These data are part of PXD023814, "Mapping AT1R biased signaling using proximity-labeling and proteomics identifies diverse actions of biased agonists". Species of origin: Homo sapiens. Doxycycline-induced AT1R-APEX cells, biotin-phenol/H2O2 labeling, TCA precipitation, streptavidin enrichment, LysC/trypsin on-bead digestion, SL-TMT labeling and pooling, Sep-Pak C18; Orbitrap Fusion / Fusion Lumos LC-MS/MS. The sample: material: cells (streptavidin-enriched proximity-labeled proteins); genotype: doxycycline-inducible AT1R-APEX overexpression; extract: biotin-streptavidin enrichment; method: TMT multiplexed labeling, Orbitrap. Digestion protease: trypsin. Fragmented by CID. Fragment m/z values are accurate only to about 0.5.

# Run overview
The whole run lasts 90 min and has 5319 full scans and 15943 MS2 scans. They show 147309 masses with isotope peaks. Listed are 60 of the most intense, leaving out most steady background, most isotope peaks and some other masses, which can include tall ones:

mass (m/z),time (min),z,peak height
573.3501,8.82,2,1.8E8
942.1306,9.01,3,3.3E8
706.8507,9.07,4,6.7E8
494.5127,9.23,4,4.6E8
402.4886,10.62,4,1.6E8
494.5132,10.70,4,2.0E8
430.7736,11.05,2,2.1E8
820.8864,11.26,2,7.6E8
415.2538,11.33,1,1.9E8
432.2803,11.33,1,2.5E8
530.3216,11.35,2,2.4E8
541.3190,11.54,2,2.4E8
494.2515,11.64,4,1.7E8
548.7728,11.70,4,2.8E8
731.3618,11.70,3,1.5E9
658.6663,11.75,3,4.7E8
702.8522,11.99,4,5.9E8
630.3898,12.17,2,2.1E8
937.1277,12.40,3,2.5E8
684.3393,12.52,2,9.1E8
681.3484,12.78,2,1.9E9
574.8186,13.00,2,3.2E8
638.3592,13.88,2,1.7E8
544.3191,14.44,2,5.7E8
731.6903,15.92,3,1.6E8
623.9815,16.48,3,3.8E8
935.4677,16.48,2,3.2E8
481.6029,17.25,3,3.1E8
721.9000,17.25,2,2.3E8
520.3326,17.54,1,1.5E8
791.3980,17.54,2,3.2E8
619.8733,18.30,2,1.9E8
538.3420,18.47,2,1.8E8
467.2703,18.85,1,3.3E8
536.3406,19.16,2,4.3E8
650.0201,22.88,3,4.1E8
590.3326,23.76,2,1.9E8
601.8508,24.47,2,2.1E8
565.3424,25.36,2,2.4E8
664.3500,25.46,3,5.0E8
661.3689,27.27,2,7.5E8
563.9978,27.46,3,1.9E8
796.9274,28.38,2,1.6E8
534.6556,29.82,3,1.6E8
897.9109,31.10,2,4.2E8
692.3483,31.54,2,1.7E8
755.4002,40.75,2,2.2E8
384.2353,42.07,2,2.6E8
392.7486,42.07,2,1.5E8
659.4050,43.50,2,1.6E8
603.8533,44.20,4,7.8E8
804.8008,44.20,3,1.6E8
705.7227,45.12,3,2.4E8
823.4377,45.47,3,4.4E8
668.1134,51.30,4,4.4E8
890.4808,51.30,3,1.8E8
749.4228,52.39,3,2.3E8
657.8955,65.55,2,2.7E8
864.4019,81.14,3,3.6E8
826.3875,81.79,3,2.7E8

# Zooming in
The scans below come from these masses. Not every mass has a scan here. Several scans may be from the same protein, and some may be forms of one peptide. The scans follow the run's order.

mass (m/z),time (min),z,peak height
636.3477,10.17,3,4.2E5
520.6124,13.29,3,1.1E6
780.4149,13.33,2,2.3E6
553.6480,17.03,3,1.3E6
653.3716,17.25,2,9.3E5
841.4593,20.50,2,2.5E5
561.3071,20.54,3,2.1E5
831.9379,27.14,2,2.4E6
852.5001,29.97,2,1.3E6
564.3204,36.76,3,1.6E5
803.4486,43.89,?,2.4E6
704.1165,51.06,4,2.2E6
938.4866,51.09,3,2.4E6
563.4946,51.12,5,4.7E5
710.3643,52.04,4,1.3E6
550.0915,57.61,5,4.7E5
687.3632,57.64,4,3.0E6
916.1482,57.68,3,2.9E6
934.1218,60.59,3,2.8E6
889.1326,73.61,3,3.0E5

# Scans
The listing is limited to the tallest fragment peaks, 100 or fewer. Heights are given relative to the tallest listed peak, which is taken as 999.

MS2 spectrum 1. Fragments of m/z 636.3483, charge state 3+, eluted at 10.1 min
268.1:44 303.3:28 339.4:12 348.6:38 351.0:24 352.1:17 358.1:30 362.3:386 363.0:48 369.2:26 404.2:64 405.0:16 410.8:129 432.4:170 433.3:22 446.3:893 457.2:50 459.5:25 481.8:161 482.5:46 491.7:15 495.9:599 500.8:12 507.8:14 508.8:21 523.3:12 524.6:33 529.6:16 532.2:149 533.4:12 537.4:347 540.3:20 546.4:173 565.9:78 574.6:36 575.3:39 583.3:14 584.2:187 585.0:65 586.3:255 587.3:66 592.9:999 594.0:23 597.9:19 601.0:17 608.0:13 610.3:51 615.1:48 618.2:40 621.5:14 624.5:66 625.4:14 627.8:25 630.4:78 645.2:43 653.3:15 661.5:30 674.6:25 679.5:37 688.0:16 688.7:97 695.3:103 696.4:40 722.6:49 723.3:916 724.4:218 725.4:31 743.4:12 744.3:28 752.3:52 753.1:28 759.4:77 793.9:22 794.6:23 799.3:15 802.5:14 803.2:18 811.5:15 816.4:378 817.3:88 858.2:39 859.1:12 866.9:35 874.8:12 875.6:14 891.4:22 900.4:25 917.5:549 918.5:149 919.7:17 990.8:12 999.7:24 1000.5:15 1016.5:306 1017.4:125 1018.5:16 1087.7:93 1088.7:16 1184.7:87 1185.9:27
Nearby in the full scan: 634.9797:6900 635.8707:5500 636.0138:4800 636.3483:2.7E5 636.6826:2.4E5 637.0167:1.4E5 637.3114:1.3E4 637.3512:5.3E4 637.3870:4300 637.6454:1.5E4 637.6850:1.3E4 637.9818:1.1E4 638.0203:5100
Putative peptide: [TMT6plex]-QVEHPAVTGNLQTQR
Confidence: 99%
Interpreted peaks:
592.9: y11^2
723.3: b4
446.3: b6^2
495.9: b7^2
917.5: y8
362.3: b4^2
816.4: y7
537.4: b8-H2O^2
1016.5: y9
586.3: b3
724.4: b4 iso1
546.4: b8^2
918.5: y8 iso1
532.2: y4
410.8: b5^2
1017.4: y9 iso1
695.3: a4
688.7: b11^2
1087.7: y10
817.3: y7 iso1
1184.7: y11
759.4: y6
587.3: b3 iso1
404.2: y3
457.2: b2
645.2: y5
866.9: b14^2
358.1: b1
661.5: y12^2
891.4: b6
508.8: y9^2
1088.7: y10 iso1
405.0: y3 iso1
533.4: y4 iso1

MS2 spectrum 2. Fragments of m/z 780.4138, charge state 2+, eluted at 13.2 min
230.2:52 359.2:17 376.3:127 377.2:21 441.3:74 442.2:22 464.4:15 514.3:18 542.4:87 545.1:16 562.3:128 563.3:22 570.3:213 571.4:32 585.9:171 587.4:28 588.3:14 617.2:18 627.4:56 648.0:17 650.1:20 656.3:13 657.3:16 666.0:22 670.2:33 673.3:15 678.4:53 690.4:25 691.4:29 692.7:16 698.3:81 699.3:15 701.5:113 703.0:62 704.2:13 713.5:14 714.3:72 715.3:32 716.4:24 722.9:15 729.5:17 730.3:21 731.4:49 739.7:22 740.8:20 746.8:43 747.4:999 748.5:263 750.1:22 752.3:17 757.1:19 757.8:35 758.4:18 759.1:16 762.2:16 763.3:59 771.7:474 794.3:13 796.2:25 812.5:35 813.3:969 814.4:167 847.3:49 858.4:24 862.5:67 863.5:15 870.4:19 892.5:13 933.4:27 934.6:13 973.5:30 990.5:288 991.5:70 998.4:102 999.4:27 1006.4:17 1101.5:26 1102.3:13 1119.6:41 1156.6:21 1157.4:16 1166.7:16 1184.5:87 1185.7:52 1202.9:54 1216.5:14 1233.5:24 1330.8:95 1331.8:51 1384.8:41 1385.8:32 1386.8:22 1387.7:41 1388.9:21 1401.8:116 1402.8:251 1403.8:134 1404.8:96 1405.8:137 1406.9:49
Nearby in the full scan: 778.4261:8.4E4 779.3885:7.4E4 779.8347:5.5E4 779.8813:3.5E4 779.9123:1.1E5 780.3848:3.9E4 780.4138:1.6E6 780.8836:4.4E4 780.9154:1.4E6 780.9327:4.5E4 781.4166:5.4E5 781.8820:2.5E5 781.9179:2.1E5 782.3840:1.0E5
Putative peptide: [TMT6plex]-PNEGADGQWK[TMT6plex]
Confidence: 99%
Interpreted peaks:
747.4: y4
813.3: b6
771.7: precursor-H2O^2
990.5: y7
748.5: y4 iso1
570.3: b3
814.4: b6 iso1
562.3: y2
376.3: y1
998.4: b8
1184.5: b9
542.4: a3
698.3: b5
441.3: b2
991.5: y7 iso1
862.5: y5
627.4: b4
1185.7: b9 iso1
1119.6: y8
571.4: b3 iso1
973.5: y7-NH3
933.4: y6
999.4: b8 iso1
1101.5: y8-H2O
690.4: y3
1233.5: y9
563.3: y2 iso1
442.2: b2 iso1
377.2: y1 iso1
730.3: y4-NH3
1156.6: a9
699.3: b5 iso1
863.5: y5 iso1
1102.3: y8-H2O iso1
934.6: y6 iso1

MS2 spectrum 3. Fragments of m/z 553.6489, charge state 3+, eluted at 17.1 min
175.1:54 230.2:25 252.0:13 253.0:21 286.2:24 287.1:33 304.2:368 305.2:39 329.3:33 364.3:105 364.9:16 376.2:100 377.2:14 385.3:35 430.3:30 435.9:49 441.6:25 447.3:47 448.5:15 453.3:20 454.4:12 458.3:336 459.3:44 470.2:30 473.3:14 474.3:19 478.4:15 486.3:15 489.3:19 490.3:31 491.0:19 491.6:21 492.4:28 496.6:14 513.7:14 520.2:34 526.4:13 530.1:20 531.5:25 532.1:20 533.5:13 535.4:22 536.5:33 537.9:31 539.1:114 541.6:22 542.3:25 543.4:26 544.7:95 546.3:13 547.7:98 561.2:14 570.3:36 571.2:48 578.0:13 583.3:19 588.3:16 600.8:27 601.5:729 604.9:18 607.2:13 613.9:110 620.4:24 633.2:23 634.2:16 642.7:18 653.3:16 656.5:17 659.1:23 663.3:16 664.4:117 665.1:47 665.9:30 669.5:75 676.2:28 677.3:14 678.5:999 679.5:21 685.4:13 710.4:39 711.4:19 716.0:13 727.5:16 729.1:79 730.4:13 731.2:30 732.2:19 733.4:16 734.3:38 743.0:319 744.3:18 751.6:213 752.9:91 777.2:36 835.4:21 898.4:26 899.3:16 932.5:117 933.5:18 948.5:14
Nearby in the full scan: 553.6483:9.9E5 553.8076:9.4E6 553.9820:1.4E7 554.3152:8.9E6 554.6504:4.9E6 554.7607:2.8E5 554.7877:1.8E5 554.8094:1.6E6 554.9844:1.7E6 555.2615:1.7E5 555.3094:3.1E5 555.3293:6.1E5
Putative peptide: [TMT6plex]-VELRPTTLSEER
Confidence: 99%
Interpreted peaks:
678.5: b10^2
601.5: y10^2
304.2: y2
458.3: b2
743.0: b11^2
932.5: y8
613.9: b9^2
364.3: b4^2
547.7: precursor-H2O^3
544.7: y9^2
175.1: y1
459.3: b2 iso1
710.4: b4-NH3
734.3: y6
570.3: b8^2
520.2: y4
287.1: y2-NH3
329.3: b1
430.3: a2
543.4: a3
835.4: y7
711.4: b4-NH3 iso1
933.5: y8 iso1

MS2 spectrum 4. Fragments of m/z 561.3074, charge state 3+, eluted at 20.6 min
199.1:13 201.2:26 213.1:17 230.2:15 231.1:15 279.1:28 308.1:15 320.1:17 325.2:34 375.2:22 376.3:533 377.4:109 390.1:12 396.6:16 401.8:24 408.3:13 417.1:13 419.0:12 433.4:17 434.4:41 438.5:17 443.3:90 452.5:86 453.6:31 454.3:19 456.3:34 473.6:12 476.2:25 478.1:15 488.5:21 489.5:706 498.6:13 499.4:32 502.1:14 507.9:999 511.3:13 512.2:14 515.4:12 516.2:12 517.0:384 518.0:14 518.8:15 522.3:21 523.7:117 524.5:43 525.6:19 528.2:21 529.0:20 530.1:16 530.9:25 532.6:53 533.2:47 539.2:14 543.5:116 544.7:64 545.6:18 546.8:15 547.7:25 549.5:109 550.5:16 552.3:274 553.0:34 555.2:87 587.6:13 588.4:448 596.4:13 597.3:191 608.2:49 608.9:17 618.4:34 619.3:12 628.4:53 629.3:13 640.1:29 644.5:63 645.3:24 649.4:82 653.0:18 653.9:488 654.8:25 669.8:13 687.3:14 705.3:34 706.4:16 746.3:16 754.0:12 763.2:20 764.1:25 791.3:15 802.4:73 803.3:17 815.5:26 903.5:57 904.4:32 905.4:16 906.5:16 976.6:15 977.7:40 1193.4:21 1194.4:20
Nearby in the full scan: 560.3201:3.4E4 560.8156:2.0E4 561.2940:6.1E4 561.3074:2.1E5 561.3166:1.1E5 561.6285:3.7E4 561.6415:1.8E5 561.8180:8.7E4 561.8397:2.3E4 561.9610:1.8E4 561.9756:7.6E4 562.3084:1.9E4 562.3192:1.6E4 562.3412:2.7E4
Putative peptide: [TMT6plex]-TPAQ[Deamidated]YDASELK[TMT6plex]
Confidence: 98%
Interpreted peaks:
489.5: y2 or b7^2
376.3: y1
653.9: b10^2
588.4: b9-H2O^2
597.3: b9^2
523.7: b8-H2O^2
377.4: y1 iso1
628.4: b4
977.7: b7
618.4: y3
499.4: b3
1193.4: b9
629.3: b4 iso1
619.3: y3 iso1

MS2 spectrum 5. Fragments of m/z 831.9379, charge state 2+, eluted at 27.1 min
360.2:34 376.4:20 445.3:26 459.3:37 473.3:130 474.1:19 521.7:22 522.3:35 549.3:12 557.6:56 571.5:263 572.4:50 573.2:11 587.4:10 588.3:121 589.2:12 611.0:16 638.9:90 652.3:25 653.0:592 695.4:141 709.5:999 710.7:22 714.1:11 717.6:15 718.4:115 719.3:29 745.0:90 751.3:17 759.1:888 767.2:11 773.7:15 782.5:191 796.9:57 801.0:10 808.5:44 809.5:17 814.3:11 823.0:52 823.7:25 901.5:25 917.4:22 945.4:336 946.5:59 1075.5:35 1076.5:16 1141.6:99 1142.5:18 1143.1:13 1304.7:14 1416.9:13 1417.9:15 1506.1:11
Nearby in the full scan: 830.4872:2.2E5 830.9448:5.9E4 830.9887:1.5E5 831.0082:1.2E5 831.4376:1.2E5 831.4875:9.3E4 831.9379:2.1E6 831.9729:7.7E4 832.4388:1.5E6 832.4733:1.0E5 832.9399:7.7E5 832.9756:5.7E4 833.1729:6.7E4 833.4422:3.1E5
Putative peptide: [TMT6plex]-VSGDYGHPVYIVQ
Confidence: 99%
Interpreted peaks:
709.5: b11^2
759.1: b12^2
653.0: b10^2
945.4: b7
571.5: b9^2
473.3: b3
588.3: b4
718.4: y6
1141.6: b9
946.5: b7 iso1
823.0: precursor-H2O^2
808.5: b6
522.3: y4
1075.5: y9
719.3: y6 iso1
445.3: a3
521.7: b8^2
917.4: a7
474.1: b3 iso1
1142.5: b9 iso1
809.5: b6 iso1
1076.5: y9 iso1
1304.7: b10
589.2: b4 iso1

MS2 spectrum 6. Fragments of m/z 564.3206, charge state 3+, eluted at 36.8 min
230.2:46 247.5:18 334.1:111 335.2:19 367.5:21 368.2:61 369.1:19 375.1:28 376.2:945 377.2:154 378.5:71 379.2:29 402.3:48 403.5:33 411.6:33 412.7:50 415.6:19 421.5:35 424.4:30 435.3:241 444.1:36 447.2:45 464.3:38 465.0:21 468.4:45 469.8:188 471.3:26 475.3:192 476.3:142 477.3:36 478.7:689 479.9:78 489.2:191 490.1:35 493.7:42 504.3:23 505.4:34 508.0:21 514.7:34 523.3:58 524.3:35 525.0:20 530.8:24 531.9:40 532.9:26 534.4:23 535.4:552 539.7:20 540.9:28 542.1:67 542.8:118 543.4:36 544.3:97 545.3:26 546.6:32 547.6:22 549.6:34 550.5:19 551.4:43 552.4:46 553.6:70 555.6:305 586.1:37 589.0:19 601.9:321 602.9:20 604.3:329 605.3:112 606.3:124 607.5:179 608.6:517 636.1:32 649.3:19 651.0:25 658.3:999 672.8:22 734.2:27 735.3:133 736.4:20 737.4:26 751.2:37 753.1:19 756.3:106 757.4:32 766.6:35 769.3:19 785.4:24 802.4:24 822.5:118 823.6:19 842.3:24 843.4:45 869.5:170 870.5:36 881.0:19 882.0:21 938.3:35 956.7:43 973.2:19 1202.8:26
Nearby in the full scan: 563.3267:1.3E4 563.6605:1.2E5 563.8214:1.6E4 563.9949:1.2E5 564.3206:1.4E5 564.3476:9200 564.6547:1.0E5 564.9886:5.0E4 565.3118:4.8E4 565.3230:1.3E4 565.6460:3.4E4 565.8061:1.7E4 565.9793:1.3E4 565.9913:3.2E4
Putative peptide: [TMT6plex]-TASAPNLAETEK[TMT6plex] picked at isotope +1
Confidence: 75%
Interpreted peaks:
658.3: b11^2
376.2: y1
478.7: b8^2
489.2: b3
377.2: y1 iso1
735.3: y4
606.3: y3
542.8: b9^2
402.3: b2
490.1: b3 iso1
505.4: y2
736.4: y4 iso1

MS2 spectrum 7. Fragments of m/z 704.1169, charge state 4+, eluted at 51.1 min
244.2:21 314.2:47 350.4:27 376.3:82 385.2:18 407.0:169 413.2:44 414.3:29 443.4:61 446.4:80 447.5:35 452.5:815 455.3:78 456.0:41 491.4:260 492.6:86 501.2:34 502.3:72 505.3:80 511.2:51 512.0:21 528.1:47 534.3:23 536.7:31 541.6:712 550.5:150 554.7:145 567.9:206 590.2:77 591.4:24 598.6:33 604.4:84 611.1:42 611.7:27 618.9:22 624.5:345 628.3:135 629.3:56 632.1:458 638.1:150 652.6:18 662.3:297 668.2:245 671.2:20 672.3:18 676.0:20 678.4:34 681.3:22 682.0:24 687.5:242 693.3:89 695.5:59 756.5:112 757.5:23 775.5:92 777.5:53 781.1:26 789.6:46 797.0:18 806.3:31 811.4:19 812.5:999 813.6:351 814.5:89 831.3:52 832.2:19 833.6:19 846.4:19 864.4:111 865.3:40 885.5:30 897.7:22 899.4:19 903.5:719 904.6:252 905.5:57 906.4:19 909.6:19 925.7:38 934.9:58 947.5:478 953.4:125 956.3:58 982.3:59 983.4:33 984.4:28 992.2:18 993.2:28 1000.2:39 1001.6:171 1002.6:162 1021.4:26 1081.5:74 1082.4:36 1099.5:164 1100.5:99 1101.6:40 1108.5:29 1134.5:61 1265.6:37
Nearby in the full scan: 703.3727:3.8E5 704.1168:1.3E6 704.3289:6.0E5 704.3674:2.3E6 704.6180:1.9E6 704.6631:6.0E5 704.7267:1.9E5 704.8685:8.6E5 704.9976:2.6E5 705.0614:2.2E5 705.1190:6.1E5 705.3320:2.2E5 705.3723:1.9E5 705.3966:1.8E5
Putative peptide: [TMT6plex]-AIVDALPPPC[Carbamidomethyl]ESAC[Carbamidomethyl]TVPTDVDK[TMT6plex]
Confidence: 99%
Interpreted peaks:
812.5: b6
452.5: y6^2
903.5: y6
813.6: b6 iso1
491.4: y2
1001.6: y16^2
1002.6: y7
628.3: b4
953.4: y15^2
492.6: y2 iso1
376.3: y1
629.3: b4 iso1
885.5: y6-H2O
909.6: b7

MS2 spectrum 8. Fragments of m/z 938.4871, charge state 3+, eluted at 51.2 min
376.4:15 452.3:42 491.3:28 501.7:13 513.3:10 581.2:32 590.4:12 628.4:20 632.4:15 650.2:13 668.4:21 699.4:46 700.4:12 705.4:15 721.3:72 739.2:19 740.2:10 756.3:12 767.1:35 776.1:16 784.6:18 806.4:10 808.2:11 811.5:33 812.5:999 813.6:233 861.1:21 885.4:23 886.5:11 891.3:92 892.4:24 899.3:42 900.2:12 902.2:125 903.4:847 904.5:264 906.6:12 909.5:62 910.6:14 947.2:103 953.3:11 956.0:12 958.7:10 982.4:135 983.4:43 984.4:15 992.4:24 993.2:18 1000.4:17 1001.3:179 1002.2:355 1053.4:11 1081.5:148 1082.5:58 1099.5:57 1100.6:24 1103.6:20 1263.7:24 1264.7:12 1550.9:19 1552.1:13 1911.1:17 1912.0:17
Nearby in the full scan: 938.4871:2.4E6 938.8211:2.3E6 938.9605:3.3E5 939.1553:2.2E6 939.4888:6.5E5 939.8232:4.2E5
Same neutral mass as scan 7, at another charge and at about the same time. The peaks in common include that scan's b4, b6, b7, y2, y6, y6^2 and y16^2.
Putative peptide: [TMT6plex]-AIVDALPPPC[Carbamidomethyl]ESAC[Carbamidomethyl]TVPTDVDK[TMT6plex]
Confidence: 99%
Interpreted peaks:
812.5: b6
903.4: y6
813.6: b6 iso1
1001.3: y16^2
947.2: b16-H2O^2
909.5: b7
699.4: b5
452.3: y6^2
491.3: y2
992.4: y16-H2O^2
885.4: y6-H2O
628.4: b4
910.6: b7 iso1
700.4: b5 iso1
886.5: y6-H2O iso1
513.3: b3

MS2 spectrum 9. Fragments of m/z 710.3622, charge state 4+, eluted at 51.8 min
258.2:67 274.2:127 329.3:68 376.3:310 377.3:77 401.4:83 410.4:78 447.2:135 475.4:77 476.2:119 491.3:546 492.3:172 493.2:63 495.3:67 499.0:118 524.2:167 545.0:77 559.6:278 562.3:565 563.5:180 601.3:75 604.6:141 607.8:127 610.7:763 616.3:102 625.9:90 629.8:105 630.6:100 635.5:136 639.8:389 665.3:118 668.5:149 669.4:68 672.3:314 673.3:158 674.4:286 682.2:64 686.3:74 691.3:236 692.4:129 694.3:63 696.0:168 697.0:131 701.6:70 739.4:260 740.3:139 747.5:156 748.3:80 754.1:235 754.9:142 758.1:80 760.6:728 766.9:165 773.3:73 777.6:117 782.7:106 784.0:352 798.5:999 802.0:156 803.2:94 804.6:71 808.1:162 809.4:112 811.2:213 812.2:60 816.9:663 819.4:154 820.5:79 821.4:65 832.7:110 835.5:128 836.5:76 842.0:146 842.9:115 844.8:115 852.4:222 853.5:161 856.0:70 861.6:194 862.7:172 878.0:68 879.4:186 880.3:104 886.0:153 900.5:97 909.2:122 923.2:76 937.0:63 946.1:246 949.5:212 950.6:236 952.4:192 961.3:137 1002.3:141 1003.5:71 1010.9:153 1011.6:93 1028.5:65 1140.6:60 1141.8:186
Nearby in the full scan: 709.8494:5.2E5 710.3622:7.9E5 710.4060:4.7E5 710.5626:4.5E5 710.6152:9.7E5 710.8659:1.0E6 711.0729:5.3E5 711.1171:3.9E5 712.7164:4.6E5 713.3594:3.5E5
Putative peptide: [TMT6plex]-VFPVYNPATGEQVC[Carbamidomethyl]EVQEADK[TMT6plex]
Confidence: 99%
Interpreted peaks:
562.3: y3
491.3: y2
672.3: b4
376.3: y1
691.3: y4
949.5: b6
861.6: y13^2
492.3: y2 iso1
766.9: b12^2
819.4: y5
692.4: y4 iso1
835.5: b5
476.2: b2
900.5: y6-H2O
820.5: y5 iso1
410.4: y5^2
377.3: y1 iso1
836.5: b5 iso1
773.3: y11-H2O^2
329.3: b1
1028.5: b7-H2O

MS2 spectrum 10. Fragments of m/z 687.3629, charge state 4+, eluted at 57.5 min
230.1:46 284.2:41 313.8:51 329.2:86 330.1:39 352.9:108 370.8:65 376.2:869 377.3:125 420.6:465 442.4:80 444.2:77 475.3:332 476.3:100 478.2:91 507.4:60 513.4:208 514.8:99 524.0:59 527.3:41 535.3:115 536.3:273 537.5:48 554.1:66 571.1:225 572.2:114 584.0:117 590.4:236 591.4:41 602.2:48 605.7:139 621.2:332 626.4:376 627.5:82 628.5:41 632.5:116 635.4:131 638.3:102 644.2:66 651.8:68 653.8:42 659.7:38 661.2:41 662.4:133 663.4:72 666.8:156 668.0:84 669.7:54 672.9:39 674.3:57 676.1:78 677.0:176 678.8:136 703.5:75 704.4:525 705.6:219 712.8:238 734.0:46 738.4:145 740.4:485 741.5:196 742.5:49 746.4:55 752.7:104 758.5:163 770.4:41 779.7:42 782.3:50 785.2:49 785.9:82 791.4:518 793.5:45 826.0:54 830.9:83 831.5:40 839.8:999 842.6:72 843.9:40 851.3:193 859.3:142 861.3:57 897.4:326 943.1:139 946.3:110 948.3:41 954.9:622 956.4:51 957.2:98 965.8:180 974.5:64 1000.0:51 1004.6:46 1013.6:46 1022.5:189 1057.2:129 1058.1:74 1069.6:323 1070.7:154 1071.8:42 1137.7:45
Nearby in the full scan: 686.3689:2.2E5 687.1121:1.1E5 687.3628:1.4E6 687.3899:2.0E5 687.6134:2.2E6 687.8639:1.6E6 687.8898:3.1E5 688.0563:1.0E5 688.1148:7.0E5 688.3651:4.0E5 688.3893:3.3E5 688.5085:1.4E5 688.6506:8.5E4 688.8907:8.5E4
Putative peptide: [TMT6plex]-VIAINVDDPDAANYNDINDVK[TMT6plex]
Confidence: 99%
Interpreted peaks:
839.8: y13^2
376.2: y1
954.9: y15^2
704.4: y4
740.4: b5
626.4: b4
475.3: y2
897.4: y14^2
1069.6: b8
590.4: y3
705.6: y4 iso1
513.4: b3
741.5: b5 iso1
851.3: b14^2
965.8: b16^2
677.0: b11^2
1070.7: b8 iso1
662.4: y9^2
377.3: y1 iso1
632.5: b10-H2O^2
352.9: y4^2
476.3: y2 iso1
329.2: b1
627.5: b4 iso1
442.4: b2
591.4: y3 iso1

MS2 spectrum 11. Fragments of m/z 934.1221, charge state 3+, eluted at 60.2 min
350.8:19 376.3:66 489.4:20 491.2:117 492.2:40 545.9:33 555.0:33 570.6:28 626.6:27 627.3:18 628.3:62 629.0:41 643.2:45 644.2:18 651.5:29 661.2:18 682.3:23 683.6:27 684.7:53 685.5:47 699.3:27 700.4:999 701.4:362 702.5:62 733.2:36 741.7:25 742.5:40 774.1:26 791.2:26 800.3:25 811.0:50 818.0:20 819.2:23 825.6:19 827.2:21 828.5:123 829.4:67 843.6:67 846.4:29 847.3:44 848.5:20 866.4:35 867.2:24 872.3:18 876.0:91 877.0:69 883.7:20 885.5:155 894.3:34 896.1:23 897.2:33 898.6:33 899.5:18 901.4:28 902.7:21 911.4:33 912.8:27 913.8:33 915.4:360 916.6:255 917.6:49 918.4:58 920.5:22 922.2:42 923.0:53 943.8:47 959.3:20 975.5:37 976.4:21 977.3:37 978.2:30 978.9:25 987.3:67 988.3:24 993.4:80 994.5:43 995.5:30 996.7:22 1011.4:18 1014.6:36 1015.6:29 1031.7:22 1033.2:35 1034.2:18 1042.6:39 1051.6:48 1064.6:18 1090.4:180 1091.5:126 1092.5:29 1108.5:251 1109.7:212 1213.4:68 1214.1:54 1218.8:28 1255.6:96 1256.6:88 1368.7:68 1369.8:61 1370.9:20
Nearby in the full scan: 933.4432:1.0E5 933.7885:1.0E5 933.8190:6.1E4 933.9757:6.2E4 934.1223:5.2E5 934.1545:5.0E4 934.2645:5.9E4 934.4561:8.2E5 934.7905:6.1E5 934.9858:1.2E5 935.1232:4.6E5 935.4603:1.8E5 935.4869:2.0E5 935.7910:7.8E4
Putative peptide: [TMT6plex]-Y[Phospho]SSC[Carbamidomethyl]STIFLDDSTVSQPNLK[TMT6plex]
Confidence: 30%
Alternative assignments: [TMT6plex]-YS[Phospho]SC[Carbamidomethyl]STIFLDDSTVSQPNLK[TMT6plex] (prob. 30%); [TMT6plex]-YSS[Phospho]C[Carbamidomethyl]STIFLDDSTVSQPNLK[TMT6plex] (prob. 25%); [TMT6plex]-YSSC[Carbamidomethyl]S[Phospho]TIFLDDSTVSQPNLK[TMT6plex] (prob. 10%)
Positional isomers that this scan does not fully resolve.
Interpreted peaks (first sequence):
700.4: y4
701.4: y4 iso1
915.4: y6
916.6: y6 iso1
1108.5: b7
1090.4: b7-H2O or b17-H2O^2
828.5: y5
1255.6: b8
1256.6: b8 iso1
1368.7: b9
829.4: y5 iso1
376.3: y1
1369.8: b9 iso1
1014.6: y7
894.3: b5
1015.6: y7 iso1

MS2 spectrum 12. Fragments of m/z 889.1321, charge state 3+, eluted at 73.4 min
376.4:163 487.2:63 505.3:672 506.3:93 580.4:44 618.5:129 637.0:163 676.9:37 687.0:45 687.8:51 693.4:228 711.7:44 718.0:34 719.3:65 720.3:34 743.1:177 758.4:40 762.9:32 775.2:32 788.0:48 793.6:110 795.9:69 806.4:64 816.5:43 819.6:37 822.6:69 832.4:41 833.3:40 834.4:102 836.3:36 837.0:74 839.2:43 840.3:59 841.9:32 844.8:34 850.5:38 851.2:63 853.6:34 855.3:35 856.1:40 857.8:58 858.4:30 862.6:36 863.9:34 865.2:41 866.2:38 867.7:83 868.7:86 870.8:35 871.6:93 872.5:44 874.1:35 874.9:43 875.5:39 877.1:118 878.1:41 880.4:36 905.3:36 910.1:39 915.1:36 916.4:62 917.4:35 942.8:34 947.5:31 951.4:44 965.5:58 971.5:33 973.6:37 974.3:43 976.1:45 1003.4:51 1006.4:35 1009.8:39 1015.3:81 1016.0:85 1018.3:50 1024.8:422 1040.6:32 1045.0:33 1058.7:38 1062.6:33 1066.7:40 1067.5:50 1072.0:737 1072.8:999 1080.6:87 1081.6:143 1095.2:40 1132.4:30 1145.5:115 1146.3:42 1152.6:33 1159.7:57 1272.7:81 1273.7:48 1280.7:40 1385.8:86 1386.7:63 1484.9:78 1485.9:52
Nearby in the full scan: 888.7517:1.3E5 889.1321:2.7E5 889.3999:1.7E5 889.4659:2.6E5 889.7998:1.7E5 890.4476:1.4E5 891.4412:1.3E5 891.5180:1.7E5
Putative peptide: [TMT6plex]-IGLGC[Carbamidomethyl]GEGGEIIVTDMDTIEK[TMT6plex]
Confidence: 99%
Interpreted peaks:
1072.0: b19-H2O^2
505.3: y2
1024.8: b18^2
693.4: b12^2
743.1: b13^2
637.0: b11^2
376.4: y1
618.5: y3
1145.5: b20^2
793.6: b14^2
834.4: y5
506.3: y2 iso1
1080.6: y7
1385.8: b12
1272.7: b11
1484.9: b13
1386.7: b12 iso1
1159.7: b10
1485.9: b13 iso1
1273.7: b11 iso1
1280.7: y9
875.5: y14^2
973.6: b8
1062.6: y7-H2O

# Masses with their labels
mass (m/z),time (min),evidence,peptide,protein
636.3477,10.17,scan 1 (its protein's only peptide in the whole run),[TMT6plex]-QVEHPAVTGNLQTQR,CADM1 (rests on one peptide)
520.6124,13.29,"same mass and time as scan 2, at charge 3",[TMT6plex]-PNEGADGQWK[TMT6plex],SERBP1
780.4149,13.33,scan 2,[TMT6plex]-PNEGADGQWK[TMT6plex],SERBP1
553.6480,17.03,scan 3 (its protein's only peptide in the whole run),[TMT6plex]-VELRPTTLSEER,C15orf39 (rests on one peptide)
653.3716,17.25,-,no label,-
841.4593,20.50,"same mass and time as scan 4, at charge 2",[TMT6plex]-TPAQ[Deamidated]YDASELK[TMT6plex],ANXA2 (or a close relative)
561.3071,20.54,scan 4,[TMT6plex]-TPAQ[Deamidated]YDASELK[TMT6plex],ANXA2 (or a close relative)
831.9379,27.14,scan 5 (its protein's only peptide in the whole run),[TMT6plex]-VSGDYGHPVYIVQ,EFNB2 (or a close relative) (rests on one peptide)
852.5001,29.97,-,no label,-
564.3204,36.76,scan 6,[TMT6plex]-TASAPNLAETEK[TMT6plex] picked at isotope +1 (uncertain),"PPFIBP1, if the peptide is right"
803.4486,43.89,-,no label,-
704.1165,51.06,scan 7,[TMT6plex]-AIVDALPPPC[Carbamidomethyl]ESAC[Carbamidomethyl]TVPTDVDK[TMT6plex],PPA1
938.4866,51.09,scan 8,[TMT6plex]-AIVDALPPPC[Carbamidomethyl]ESAC[Carbamidomethyl]TVPTDVDK[TMT6plex],PPA1
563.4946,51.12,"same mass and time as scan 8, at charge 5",[TMT6plex]-AIVDALPPPC[Carbamidomethyl]ESAC[Carbamidomethyl]TVPTDVDK[TMT6plex],PPA1
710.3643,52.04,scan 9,[TMT6plex]-VFPVYNPATGEQVC[Carbamidomethyl]EVQEADK[TMT6plex],ALDH1A2
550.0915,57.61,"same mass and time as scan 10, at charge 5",[TMT6plex]-VIAINVDDPDAANYNDINDVK[TMT6plex],PPA1
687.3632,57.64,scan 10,[TMT6plex]-VIAINVDDPDAANYNDINDVK[TMT6plex],PPA1
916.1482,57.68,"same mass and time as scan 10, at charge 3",[TMT6plex]-VIAINVDDPDAANYNDINDVK[TMT6plex],PPA1
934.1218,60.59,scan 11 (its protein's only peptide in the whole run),[TMT6plex]-Y[Phospho]SSC[Carbamidomethyl]STIFLDDSTVSQPNLK[TMT6plex] (site uncertain),CCNY (rests on one peptide)
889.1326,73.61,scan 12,[TMT6plex]-IGLGC[Carbamidomethyl]GEGGEIIVTDMDTIEK[TMT6plex],UBA1

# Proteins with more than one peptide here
- Scans 7, 8 and 10: 2 peptides of Inorganic pyrophosphatase (PPA1, Q15181). These scans cover residues 156-176 and 261-282 of its 289 residues.